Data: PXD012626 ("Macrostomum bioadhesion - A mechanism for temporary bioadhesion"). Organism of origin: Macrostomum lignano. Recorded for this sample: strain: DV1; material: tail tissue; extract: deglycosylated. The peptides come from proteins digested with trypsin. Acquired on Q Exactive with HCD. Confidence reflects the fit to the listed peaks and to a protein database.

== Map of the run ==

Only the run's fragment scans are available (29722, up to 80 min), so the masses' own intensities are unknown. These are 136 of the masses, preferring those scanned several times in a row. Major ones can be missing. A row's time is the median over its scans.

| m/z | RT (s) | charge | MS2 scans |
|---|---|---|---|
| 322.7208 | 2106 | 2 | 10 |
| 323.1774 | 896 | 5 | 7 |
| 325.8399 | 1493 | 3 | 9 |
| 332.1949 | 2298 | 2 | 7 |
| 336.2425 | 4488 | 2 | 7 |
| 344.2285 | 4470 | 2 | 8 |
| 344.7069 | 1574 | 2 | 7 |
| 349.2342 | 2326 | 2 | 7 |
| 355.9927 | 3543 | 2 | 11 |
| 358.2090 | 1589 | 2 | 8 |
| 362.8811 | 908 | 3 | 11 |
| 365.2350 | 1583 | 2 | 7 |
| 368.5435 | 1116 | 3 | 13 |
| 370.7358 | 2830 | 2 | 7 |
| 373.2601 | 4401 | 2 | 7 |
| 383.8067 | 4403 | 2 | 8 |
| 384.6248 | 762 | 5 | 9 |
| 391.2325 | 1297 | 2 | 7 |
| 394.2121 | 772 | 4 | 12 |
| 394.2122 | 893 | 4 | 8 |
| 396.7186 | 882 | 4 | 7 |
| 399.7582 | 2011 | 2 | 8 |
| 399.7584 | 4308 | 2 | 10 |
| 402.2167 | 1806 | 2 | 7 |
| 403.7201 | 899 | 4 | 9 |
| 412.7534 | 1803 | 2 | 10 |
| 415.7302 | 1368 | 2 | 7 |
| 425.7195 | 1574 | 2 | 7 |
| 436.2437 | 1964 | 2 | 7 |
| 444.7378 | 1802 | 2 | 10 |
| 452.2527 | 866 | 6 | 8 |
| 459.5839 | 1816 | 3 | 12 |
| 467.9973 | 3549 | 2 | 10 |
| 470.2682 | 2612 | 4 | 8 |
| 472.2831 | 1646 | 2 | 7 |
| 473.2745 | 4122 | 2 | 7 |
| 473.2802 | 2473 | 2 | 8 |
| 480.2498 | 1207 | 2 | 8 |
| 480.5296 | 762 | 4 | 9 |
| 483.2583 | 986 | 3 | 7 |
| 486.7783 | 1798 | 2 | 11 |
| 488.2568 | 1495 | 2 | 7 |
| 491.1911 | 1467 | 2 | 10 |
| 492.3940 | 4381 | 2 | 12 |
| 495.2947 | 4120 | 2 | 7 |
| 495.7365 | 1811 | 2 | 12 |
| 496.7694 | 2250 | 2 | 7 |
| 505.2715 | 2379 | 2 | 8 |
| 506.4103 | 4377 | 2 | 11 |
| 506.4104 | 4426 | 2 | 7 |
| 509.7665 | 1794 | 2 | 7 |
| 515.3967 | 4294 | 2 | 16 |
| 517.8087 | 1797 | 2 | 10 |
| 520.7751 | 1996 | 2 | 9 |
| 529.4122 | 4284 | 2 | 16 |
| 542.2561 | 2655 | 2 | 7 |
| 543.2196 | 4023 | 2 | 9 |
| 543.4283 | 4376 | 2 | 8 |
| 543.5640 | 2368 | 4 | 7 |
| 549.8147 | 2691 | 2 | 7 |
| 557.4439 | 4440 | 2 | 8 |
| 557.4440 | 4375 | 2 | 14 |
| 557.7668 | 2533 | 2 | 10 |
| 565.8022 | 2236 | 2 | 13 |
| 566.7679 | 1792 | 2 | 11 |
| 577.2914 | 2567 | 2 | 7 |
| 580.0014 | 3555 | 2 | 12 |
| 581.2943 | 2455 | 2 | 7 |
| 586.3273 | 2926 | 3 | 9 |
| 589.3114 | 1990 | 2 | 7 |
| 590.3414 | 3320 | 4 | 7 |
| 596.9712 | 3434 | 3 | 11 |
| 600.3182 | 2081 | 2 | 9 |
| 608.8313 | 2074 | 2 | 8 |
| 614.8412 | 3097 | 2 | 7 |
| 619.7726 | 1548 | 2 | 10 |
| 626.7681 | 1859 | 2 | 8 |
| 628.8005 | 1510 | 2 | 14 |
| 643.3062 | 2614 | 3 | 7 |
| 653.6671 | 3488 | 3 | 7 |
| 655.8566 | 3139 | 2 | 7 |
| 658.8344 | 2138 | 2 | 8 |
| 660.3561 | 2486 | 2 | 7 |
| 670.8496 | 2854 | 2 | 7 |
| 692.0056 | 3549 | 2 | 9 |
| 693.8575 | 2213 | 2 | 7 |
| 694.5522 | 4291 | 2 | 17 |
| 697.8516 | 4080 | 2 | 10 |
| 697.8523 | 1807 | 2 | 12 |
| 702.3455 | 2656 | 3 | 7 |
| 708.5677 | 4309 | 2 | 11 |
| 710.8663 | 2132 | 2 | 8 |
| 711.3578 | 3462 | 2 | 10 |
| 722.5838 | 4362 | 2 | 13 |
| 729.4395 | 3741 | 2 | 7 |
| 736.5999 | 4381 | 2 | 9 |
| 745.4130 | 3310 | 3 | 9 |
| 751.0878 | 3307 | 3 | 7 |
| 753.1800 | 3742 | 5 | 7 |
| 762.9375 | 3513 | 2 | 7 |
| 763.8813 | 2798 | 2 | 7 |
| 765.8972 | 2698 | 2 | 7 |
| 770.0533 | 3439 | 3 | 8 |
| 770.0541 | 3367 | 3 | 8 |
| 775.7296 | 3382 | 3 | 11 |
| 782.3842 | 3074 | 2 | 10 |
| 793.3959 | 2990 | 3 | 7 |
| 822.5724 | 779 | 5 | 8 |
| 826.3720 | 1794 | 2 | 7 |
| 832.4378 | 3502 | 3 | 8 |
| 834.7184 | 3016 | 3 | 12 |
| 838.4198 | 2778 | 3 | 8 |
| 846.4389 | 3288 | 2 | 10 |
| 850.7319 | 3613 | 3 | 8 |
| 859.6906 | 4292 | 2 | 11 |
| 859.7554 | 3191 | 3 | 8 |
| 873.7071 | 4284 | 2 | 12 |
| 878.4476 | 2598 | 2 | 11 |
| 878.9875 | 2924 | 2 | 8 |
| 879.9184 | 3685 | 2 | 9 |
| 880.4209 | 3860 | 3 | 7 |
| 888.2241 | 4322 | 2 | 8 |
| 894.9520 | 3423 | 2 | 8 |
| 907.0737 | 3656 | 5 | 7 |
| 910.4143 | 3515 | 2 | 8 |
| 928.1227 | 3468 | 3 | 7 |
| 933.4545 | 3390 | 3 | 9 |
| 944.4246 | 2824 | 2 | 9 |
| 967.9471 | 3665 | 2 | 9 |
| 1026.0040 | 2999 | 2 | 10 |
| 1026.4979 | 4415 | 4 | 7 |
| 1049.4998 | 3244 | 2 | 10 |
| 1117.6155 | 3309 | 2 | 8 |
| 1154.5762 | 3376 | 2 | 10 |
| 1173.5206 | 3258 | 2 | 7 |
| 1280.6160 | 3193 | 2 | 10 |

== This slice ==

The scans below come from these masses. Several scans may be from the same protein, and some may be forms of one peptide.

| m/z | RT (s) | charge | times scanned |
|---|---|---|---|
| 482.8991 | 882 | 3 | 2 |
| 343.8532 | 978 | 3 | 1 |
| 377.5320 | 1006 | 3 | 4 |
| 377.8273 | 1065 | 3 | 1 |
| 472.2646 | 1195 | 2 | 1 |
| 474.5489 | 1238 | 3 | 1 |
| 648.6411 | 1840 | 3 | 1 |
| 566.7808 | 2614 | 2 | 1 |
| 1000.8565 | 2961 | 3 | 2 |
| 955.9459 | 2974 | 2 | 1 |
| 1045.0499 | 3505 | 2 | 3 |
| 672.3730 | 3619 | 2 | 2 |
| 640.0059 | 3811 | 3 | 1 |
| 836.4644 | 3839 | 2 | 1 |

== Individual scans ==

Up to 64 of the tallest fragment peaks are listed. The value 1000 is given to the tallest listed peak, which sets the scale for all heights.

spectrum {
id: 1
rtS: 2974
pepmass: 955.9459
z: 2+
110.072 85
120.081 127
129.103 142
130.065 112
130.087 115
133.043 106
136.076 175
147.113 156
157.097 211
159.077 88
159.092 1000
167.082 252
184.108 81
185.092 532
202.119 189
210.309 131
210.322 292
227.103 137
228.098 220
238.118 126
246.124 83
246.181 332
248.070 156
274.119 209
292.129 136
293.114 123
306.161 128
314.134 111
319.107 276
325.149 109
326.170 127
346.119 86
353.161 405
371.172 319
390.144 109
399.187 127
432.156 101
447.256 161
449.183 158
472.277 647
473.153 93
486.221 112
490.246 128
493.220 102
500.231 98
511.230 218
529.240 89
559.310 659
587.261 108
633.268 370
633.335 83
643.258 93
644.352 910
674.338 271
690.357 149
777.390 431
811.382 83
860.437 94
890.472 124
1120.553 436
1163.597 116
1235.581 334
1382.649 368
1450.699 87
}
Hits:
- GTPSWFDYPSVDSPEVK [almost certain]
Source protein: CRAL-TRIO domain-containing protein (A0A1I8GWT8)
Peak assignments: 159.092 immonium W | 559.310 y5 | 472.277 y4 | 1120.553 y10 | 353.161 int PSW-H2O | 633.268 int PSWFD | 1382.649 y12 | 1235.581 y11 | 246.181 y2 | 371.172 int PSW | 674.338 y6 | 511.230 b5-H2O | 136.076 immonium Y | 449.183 int WFD | 147.113 y1 | 129.103 y1-H2O | 120.081 immonium F | 399.187 int PSVD | 326.170 int PEV | 238.118 b3-H2O | 130.087 y1-NH3 | 486.221 int PSVDS | 314.134 int SPE | 325.149 b4-H2O | 860.437 y8 | 529.240 b5 | 159.077 b2

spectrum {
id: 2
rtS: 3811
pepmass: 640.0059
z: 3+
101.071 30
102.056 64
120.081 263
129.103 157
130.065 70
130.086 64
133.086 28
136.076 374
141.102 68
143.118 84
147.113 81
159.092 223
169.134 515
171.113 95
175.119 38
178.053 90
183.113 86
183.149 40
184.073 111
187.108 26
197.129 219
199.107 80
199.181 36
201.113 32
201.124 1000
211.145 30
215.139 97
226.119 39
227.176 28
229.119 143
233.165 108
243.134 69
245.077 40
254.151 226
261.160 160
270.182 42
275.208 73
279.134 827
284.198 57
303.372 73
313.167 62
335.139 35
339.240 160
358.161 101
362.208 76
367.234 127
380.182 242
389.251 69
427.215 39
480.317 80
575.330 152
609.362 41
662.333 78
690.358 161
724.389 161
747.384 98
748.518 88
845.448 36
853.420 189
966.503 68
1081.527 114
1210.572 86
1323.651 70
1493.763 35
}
Hits:
- DLPVGLLEDIYDWNKK [almost certain]
Source protein: Complex I-49kD (A0A1I8JC95)
Peak assignments: 201.124 a2 | 136.076 immonium Y | 254.151 int PVG | 159.092 immonium W | 853.420 y6 | 690.358 y5 | 129.103 y1-H2O | 575.330 y4 | 229.119 b2 | 367.234 int LPVG | 1081.527 y8 | 358.161 int LED | 747.384 y12^2 | 1210.572 y9 | 147.113 y1 | 480.317 int PVGLL | 662.333 y10^2 | 275.208 y2 | 1323.651 y10 | 389.251 y3 | 966.503 y7 | 102.056 immonium E | 130.086 y1-NH3 | 284.198 int GLL | 270.182 int VGL | 609.362 int PVGLLE | 427.215 y6^2 | 845.448 y14^2 | 1493.763 y12

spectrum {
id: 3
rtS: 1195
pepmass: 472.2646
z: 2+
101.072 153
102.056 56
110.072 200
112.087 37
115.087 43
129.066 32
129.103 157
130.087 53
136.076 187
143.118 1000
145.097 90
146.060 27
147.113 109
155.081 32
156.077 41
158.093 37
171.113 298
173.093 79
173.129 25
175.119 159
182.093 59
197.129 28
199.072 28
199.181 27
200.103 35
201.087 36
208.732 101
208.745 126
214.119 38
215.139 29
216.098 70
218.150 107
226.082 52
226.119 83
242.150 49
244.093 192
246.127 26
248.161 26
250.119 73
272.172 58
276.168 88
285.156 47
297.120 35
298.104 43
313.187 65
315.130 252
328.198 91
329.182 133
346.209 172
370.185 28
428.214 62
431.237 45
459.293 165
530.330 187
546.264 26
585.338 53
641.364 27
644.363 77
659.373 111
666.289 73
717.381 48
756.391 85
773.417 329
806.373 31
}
Hits:
- AVNEAIQAK [almost certain]
Source protein: 6-phosphofructokinase (BOX15_Mlig002121g2, A0A267FC81)
Peak assignments: 143.118 a2 | 773.417 y7 | 171.113 b2 | 315.130 int NEA | 244.093 int NE | 530.330 y5 | 346.209 y3 | 459.293 y4 | 129.103 y1-H2O | 101.072 immonium Q | 329.182 y3-NH3 | 659.373 y6 | 147.113 y1 | 218.150 y2 | 328.198 y3-H2O | 756.391 y7-NH3 | 173.093 int EA-CO | 216.098 int NE-CO | 313.187 int AIQ | 428.214 int NEAI | 102.056 immonium E | 130.087 y1-NH3 | 226.082 int NE-H2O | 242.150 int IQ | 285.156 b3 | 214.119 int VN | 201.087 int EA | 200.103 int QA | 297.120 int NEA-H2O | 641.364 y6-H2O

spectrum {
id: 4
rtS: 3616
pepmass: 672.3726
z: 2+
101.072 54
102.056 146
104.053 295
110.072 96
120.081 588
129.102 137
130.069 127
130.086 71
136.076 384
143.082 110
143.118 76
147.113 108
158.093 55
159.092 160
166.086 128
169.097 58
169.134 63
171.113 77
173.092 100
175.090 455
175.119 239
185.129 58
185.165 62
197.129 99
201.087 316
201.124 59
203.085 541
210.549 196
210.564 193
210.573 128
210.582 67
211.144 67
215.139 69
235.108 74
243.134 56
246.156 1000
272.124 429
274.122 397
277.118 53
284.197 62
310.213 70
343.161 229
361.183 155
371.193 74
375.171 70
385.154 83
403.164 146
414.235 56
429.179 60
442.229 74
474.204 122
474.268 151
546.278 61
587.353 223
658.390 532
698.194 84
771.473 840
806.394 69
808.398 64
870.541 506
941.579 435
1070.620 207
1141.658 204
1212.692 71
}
Hits:
- MAAEAVLALLDAR [almost certain]
Source protein: 6-phosphofructokinase (BOX15_Mlig002121g2, A0A267FC81)
Peak assignments: 246.156 y2 | 771.473 y7 | 203.085 b2 | 658.390 y6 | 870.541 y8 | 175.090 a2 | 941.579 y9 | 272.124 int AAE | 274.122 b3 | 201.087 int AE | 104.053 immonium M | 175.119 y1 | 343.161 int AAEA | 587.353 y5 | 1070.620 y10 | 1141.658 y11 | 361.183 y3 | 474.268 y4 | 403.164 b4 | 102.056 immonium E | 474.204 b5 | 143.082 int AA | 173.092 int AE-CO | 385.154 b4-H2O | 171.113 int AV | 143.118 int AV-CO | 371.193 int AEAV | 1212.692 y12 | 375.171 a4 | 284.197 int AVL | 185.129 int LA | 158.093 y1-NH3

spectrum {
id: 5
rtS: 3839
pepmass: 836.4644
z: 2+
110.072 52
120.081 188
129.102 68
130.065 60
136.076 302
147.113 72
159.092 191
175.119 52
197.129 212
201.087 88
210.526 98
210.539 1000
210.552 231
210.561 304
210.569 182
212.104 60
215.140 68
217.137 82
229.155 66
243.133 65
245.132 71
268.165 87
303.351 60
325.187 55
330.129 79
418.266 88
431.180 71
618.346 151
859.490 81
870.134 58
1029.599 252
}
Hits:
- ITAEEVGIAAVAEALSK [highly likely]
Source protein: 6-phosphofructokinase (BOX15_Mlig002121g2, A0A267FC81)
Peak assignments: 1029.599 y11 | 197.129 b2-H2O | 618.346 y6 | 418.266 y4 | 268.165 b3-H2O | 859.490 y9 | 330.129 int AEE | 147.113 y1 | 431.180 int TAEE | 215.140 b2 | 129.102 y1-H2O

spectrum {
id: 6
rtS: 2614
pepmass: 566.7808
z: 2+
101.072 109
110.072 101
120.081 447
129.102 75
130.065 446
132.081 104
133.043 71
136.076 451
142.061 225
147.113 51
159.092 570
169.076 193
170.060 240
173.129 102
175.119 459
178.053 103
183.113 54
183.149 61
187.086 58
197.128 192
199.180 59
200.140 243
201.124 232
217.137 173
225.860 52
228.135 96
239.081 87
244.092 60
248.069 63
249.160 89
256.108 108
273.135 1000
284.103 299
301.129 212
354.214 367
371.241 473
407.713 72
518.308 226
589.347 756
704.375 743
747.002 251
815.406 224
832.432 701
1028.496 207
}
Hits:
- NWQDAFPVR [almost certain]
Source protein: CRAL-TRIO domain-containing protein (A0A1I8GWT8)
Peak assignments: 273.135 a2 | 589.347 y5 | 704.375 y6 | 832.432 y7 | 159.092 immonium W | 371.241 y3 | 175.119 y1 | 120.081 immonium F | 354.214 y3-NH3 | 284.103 b2-NH3 | 518.308 y4 | 815.406 y7-NH3 | 301.129 b2 | 197.128 int PV | 101.072 immonium Q | 407.713 y7-H2O^2 | 244.092 int QD

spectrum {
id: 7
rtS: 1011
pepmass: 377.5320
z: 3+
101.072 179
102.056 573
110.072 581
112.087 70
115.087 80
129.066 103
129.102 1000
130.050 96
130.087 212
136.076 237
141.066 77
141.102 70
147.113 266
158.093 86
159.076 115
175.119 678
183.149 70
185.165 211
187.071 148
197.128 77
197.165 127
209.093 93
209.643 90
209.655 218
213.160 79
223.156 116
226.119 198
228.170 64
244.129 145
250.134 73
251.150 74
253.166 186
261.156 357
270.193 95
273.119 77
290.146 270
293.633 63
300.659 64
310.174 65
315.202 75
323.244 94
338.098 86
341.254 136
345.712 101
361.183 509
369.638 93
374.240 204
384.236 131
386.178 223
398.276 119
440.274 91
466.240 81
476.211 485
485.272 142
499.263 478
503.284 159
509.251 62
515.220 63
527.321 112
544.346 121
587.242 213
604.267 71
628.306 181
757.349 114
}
Hits:
- KVIGEQDADR [almost certain]
Source protein: CRAL-TRIO domain-containing protein (A0A1I8GWT8)
Peak assignments: 175.119 y1 | 102.056 immonium E | 361.183 y3 | 476.211 y4 | 290.146 y2 | 587.242 y5-NH3 | 101.072 immonium Q | 341.254 b3 | 398.276 b4 | 527.321 b5 | 323.244 b3-H2O | 158.093 y1-NH3 | 273.119 y2-NH3 | 604.267 y5 | 112.087 immonium R-NH3 | 228.170 b2 | 293.633 y5-H2O^2

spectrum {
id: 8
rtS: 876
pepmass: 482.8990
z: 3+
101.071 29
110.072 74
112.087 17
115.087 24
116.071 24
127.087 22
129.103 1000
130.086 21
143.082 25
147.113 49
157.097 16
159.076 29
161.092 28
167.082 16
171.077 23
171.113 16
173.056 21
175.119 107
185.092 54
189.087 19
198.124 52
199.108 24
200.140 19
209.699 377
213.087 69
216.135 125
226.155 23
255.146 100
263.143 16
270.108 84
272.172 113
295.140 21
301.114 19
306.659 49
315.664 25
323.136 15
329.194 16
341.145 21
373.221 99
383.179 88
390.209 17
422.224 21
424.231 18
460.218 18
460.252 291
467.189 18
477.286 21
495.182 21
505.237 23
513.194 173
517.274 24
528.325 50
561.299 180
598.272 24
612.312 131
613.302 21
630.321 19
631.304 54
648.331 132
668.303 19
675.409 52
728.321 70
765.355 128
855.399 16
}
Hits:
- SKPDGAGDASTSTPR [almost certain]
Source protein: FERM domain-containing protein (BOX15_Mlig010288g1, A0A267DTT3)
Peak assignments: 460.252 y4 | 561.299 y5 | 513.194 int PDGAGD | 648.331 y6 | 216.135 b2 | 272.172 y2 | 175.119 y1 | 255.146 y2-NH3 | 373.221 y3 | 270.108 int PDG | 728.321 b8 | 631.304 y6-NH3 | 198.124 b2-H2O | 315.664 y6-H2O^2 | 199.108 b2-NH3 | 341.145 int PDGA | 630.321 y6-H2O | 301.114 int DGAG | 112.087 immonium R-NH3 | 157.097 b3^2

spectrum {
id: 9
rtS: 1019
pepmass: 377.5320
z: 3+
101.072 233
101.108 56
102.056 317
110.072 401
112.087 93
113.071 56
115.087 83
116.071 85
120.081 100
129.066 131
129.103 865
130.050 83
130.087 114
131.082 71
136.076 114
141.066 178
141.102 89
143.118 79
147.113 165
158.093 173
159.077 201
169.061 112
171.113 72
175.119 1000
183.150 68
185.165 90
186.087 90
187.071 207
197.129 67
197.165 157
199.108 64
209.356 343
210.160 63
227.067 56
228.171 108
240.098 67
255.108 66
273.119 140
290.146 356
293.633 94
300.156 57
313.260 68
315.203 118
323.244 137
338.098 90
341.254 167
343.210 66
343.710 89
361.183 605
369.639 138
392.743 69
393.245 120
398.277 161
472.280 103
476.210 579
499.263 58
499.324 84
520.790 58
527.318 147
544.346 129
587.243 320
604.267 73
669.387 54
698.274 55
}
Same precursor as scan 7 and at about the same time. Recurring here: scan 7's b3, b4, b5, y1, y2, y3, y4 and y5.
Hits:
- KVIGEQDADR [almost certain]
Source protein: CRAL-TRIO domain-containing protein (A0A1I8GWT8)
Peak assignments: 175.119 y1 | 361.183 y3 | 476.210 y4 | 290.146 y2 | 587.243 y5-NH3 | 102.056 immonium E | 101.072 immonium Q | 187.071 int GE | 159.077 int GE-CO | 158.093 y1-NH3 | 341.254 b3 | 398.277 b4 | 527.318 b5 | 273.119 y2-NH3 | 323.244 b3-H2O | 169.061 int GE-H2O | 228.171 b2 | 293.633 y5-H2O^2 | 112.087 immonium R-NH3 | 499.324 a5 | 143.118 int IG-CO | 604.267 y5 | 171.113 int IG | 313.260 a3 | 210.160 b2-H2O | 300.156 int IGE | 101.108 a1

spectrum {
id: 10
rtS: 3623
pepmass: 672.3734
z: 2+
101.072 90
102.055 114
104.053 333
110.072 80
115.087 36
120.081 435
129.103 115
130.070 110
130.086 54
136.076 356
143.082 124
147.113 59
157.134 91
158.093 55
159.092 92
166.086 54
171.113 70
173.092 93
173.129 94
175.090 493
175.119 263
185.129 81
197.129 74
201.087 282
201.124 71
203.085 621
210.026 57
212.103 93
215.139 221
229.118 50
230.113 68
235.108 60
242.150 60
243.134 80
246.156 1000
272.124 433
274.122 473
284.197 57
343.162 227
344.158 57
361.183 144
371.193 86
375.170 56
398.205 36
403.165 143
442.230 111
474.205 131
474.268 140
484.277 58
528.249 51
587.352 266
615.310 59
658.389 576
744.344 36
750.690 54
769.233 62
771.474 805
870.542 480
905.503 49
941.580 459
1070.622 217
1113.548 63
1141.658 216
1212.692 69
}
Same precursor as scan 4 and at about the same time. Shared peaks include scan 4's y5, y6, y7, y8, y9, y10, y11 and y12.
Hits:
- MAAEAVLALLDAR [almost certain]
Source protein: 6-phosphofructokinase (BOX15_Mlig002121g2, A0A267FC81)
Peak assignments: 246.156 y2 | 771.474 y7 | 203.085 b2 | 658.389 y6 | 175.090 a2 | 870.542 y8 | 274.122 b3 | 941.580 y9 | 272.124 int AAE | 104.053 immonium M | 201.087 int AE | 587.352 y5 | 175.119 y1 | 343.162 int AAEA | 1070.622 y10 | 1141.658 y11 | 361.183 y3 | 403.165 b4 | 474.268 y4 | 474.205 b5 | 143.082 int AA | 102.055 immonium E | 173.092 int AE-CO | 157.134 int LA-CO | 371.193 int AEAV | 185.129 int LA | 201.124 int LD-CO | 171.113 int AV | 1212.692 y12 | 344.158 y3-NH3 | 284.197 int AVL | 375.170 a4 | 158.093 y1-NH3 | 229.118 int LD | 115.087 int AA-CO

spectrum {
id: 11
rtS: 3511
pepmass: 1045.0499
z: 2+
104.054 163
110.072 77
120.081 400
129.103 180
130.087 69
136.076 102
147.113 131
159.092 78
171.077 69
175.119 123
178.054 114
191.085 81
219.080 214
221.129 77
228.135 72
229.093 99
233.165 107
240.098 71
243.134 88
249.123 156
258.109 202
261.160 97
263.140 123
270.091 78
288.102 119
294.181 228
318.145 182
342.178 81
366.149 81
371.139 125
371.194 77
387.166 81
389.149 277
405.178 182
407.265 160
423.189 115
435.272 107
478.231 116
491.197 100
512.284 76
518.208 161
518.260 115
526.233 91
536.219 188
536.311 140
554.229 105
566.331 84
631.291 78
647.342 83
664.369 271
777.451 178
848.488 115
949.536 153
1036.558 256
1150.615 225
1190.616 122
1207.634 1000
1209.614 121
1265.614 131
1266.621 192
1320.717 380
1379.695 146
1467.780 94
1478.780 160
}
Hits:
- GINN(deam)LVVIGGDGSLTGADLFR [less likely]
- GIN(deam)NLVVIGGDGSLTGADLFR [less likely]
- EQMLALVEQMKQRLEDK [less likely]
- GINNLVVIGGDGSLTGADLFR isolated at M+1 [less likely]
Source protein: a variant or close relative of 6-phosphofructokinase (BOX15_Mlig002121g2, A0A267FC81), if the peptide is right
Peak assignments (best match): 120.081 immonium F | 1036.558 y10 | 1266.621 y13+i | 1265.614 y13 | 175.119 y1 | 435.272 y3

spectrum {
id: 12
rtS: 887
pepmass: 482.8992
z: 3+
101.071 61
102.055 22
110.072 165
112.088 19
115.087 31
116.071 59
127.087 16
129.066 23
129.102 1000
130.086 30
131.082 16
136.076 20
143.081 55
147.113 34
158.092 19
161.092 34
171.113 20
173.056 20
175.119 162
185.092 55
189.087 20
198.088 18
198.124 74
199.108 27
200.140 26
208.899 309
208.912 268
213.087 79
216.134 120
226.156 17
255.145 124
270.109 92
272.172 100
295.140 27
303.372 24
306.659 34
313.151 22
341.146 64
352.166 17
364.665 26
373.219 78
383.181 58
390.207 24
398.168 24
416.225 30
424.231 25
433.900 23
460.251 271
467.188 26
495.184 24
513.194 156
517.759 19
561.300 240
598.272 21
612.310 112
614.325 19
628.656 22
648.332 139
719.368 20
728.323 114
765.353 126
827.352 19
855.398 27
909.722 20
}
Same precursor as scan 8 and at about the same time. Recurring here: that scan's b2, b8, y1, y2, y3, y4, y5 and y6.
Hits:
- SKPDGAGDASTSTPR [almost certain]
Source protein: FERM domain-containing protein (BOX15_Mlig010288g1, A0A267DTT3)
Peak assignments: 460.251 y4 | 561.300 y5 | 175.119 y1 | 513.194 int PDGAGD | 648.332 y6 | 255.145 y2-NH3 | 216.134 b2 | 728.323 b8 | 272.172 y2 | 270.109 int PDG | 373.219 y3 | 198.124 b2-H2O | 341.146 int PDGA | 199.108 b2-NH3 | 364.665 b8^2 | 398.168 int PDGAG | 719.368 y7 | 158.092 y1-NH3 | 112.088 immonium R-NH3

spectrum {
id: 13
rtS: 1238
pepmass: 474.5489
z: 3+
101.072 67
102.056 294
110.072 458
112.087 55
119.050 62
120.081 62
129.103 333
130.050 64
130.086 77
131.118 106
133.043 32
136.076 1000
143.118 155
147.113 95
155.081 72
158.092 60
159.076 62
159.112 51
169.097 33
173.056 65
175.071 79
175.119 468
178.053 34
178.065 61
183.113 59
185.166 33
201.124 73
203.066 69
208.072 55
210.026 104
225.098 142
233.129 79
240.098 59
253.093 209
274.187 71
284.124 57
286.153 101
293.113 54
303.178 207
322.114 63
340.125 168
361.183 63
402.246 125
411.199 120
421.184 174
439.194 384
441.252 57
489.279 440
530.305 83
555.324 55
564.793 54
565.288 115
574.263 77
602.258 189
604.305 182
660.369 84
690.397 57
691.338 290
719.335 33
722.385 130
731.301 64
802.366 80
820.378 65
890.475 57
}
Hits:
- HDSVYESDSVQR [almost certain]
Source protein: 6-phosphofructokinase (BOX15_Mlig002121g2, A0A267FC81)
Peak assignments: 136.076 immonium Y | 175.119 y1 | 110.072 immonium H | 489.279 y4 | 439.194 b4 | 102.056 immonium E | 691.338 y6 | 253.093 b2 | 303.178 y2 | 602.258 b5 | 604.305 y5 | 421.184 b4-H2O | 340.125 b3 | 225.098 a2 | 402.246 y3 | 411.199 a4 | 286.153 y2-NH3 | 802.366 y7-H2O | 175.071 int DS-CO | 574.263 a5 | 203.066 int DS | 101.072 immonium Q | 820.378 y7 | 731.301 b6 | 322.114 b3-H2O | 158.092 y1-NH3 | 112.087 immonium R-NH3 | 293.113 int YE

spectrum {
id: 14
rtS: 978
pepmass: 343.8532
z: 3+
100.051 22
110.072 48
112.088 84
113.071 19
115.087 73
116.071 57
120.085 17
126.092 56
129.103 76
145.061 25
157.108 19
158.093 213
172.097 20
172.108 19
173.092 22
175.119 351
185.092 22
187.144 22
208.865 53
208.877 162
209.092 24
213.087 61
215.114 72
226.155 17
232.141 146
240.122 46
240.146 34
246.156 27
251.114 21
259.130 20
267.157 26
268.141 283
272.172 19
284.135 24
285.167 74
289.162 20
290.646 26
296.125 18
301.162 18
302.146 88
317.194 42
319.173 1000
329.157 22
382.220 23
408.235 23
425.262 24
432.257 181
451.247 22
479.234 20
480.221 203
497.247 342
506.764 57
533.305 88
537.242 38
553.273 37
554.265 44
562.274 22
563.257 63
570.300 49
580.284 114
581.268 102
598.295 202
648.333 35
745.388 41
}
Hits:
- RGDAPTVASR [highly likely]
Source protein: G_PROTEIN_RECEP_F1_2 domain-containing protein (A0A1I8F6M4)
Peak assignments: 175.119 y1 | 497.247 b5 | 158.093 y1-NH3 | 480.221 b5-NH3 | 598.295 b6 | 432.257 y4 | 580.284 b6-H2O | 581.268 b6-NH3 | 533.305 y5 | 112.088 immonium R-NH3 | 570.300 a6 | 240.122 b5-H2O^2 | 290.646 b6-H2O^2 | 267.157 y5^2 | 329.157 b3 | 479.234 b5-H2O | 157.108 y1-H2O | 301.162 a3

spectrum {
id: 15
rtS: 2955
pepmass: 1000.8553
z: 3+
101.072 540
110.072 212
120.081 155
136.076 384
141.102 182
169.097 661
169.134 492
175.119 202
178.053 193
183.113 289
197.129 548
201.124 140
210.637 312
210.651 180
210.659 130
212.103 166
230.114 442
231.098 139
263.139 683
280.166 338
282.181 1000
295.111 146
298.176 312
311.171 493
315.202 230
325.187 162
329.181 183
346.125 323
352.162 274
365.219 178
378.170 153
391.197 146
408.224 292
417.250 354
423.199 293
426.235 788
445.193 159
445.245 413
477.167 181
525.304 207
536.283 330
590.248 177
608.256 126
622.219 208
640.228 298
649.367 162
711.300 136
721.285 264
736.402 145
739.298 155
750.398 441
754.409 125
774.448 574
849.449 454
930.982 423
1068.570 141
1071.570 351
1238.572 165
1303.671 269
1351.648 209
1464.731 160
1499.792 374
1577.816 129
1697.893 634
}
Hits: not identified

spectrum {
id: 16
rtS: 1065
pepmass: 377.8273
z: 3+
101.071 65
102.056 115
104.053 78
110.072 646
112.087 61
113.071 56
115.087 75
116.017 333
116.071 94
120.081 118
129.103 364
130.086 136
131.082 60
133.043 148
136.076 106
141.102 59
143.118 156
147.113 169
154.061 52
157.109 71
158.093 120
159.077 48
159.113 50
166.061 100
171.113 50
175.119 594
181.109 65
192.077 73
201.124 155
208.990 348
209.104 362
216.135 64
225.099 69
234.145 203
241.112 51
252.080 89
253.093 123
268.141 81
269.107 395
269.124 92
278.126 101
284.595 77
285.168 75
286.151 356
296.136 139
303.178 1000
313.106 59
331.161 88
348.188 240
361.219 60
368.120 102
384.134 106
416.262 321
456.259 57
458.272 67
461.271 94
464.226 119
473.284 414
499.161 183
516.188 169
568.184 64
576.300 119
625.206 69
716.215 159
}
Hits:
- MHDDC(cam)GLQR [almost certain]
Source protein: 6-phosphofructokinase (BOX15_Mlig002121g2, A0A267FC81)
Peak assignments: 303.178 y2 | 110.072 immonium H | 175.119 y1 | 473.284 y4 | 269.107 b2 | 286.151 y2-NH3 | 416.262 y3 | 499.161 b4 | 716.215 b6 | 143.118 int GL-CO | 133.043 immonium C(cam) | 253.093 int HD | 158.093 y1-NH3 | 384.134 b3 | 368.120 int HDD | 104.053 immonium M | 285.168 y2-H2O | 157.109 y1-H2O | 225.099 int HD-CO | 101.071 immonium Q | 112.087 immonium R-NH3 | 456.259 y4-NH3 | 241.112 a2 | 171.113 int GL

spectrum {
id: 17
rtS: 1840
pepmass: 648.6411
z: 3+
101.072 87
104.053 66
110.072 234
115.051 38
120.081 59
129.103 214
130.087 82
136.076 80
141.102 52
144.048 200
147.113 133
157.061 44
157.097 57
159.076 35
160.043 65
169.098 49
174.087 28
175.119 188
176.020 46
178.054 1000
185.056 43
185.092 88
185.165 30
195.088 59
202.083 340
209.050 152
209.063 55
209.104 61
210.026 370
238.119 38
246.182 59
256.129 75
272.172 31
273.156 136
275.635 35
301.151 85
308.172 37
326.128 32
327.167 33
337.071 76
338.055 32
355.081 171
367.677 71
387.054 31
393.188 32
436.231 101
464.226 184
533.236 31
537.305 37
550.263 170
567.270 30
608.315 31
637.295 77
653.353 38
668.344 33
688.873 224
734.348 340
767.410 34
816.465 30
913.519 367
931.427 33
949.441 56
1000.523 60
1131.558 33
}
Hits:
- SNVLGHMQQGGTPSPYDR [highly likely]
Source protein: 6-phosphofructokinase (BOX15_Mlig002121g2, A0A267FC81)
Peak assignments: 202.083 b2 | 734.348 y6 | 110.072 immonium H | 175.119 y1 | 550.263 y4 | 273.156 a3 | 101.072 immonium Q | 301.151 b3 | 136.076 immonium Y | 637.295 y5 | 256.129 int GTP | 367.677 y6^2 | 104.053 immonium M | 949.441 y9 | 185.056 b2-NH3 | 238.119 int GTP-H2O | 308.172 int LGH | 275.635 y4^2 | 931.427 y9-H2O | 326.128 int GHM | 608.315 b6 | 533.236 y4-NH3 | 174.087 a2

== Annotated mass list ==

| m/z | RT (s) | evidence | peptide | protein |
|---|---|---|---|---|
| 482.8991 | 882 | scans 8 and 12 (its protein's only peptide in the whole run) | SKPDGAGDASTSTPR | FERM domain-containing protein (A0A267DTT3) (rests on one peptide) |
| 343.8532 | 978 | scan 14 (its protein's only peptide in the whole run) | RGDAPTVASR | G_PROTEIN_RECEP_F1_2 domain-containing protein (A0A1I8F6M4) (rests on one peptide) |
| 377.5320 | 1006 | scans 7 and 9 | KVIGEQDADR | CRAL-TRIO domain-containing protein (A0A1I8GWT8) |
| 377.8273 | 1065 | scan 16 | MHDDC(cam)GLQR | 6-phosphofructokinase (A0A267FC81) |
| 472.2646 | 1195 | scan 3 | AVNEAIQAK | 6-phosphofructokinase (A0A267FC81) |
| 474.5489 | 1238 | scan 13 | HDSVYESDSVQR | 6-phosphofructokinase (A0A267FC81) |
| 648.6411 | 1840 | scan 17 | SNVLGHMQQGGTPSPYDR | 6-phosphofructokinase (A0A267FC81) |
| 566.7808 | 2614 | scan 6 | NWQDAFPVR | CRAL-TRIO domain-containing protein (A0A1I8GWT8) |
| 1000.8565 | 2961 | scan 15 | unknown | - |
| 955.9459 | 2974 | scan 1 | GTPSWFDYPSVDSPEVK | CRAL-TRIO domain-containing protein (A0A1I8GWT8) |
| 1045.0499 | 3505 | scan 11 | GINN(deam)LVVIGGDGSLTGADLFR (only a guess) | a variant or close relative of 6-phosphofructokinase (A0A267FC81), if the peptide is right |
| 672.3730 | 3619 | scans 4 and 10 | MAAEAVLALLDAR | 6-phosphofructokinase (A0A267FC81) |
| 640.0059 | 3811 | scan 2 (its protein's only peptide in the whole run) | DLPVGLLEDIYDWNKK | Complex I-49kD (A0A1I8JC95) (rests on one peptide) |
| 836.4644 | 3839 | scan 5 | ITAEEVGIAAVAEALSK | 6-phosphofructokinase (A0A267FC81) |

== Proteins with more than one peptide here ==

- Scans 1, 6, 7 and 9: 3 peptides of CRAL-TRIO domain-containing protein (A0A1I8GWT8). These scans cover residues 112-128, 217-225 and 271-280 of its 997 residues.
- Scans 3, 4, 5, 10, 13, 16 and 17: 6 peptides of 6-phosphofructokinase (BOX15_Mlig002121g2, A0A267FC81). These scans cover residues 330-342, 373-381, 490-506, 636-644, 678-695 and 781-792 of its 807 residues. Scan 11 may belong here too.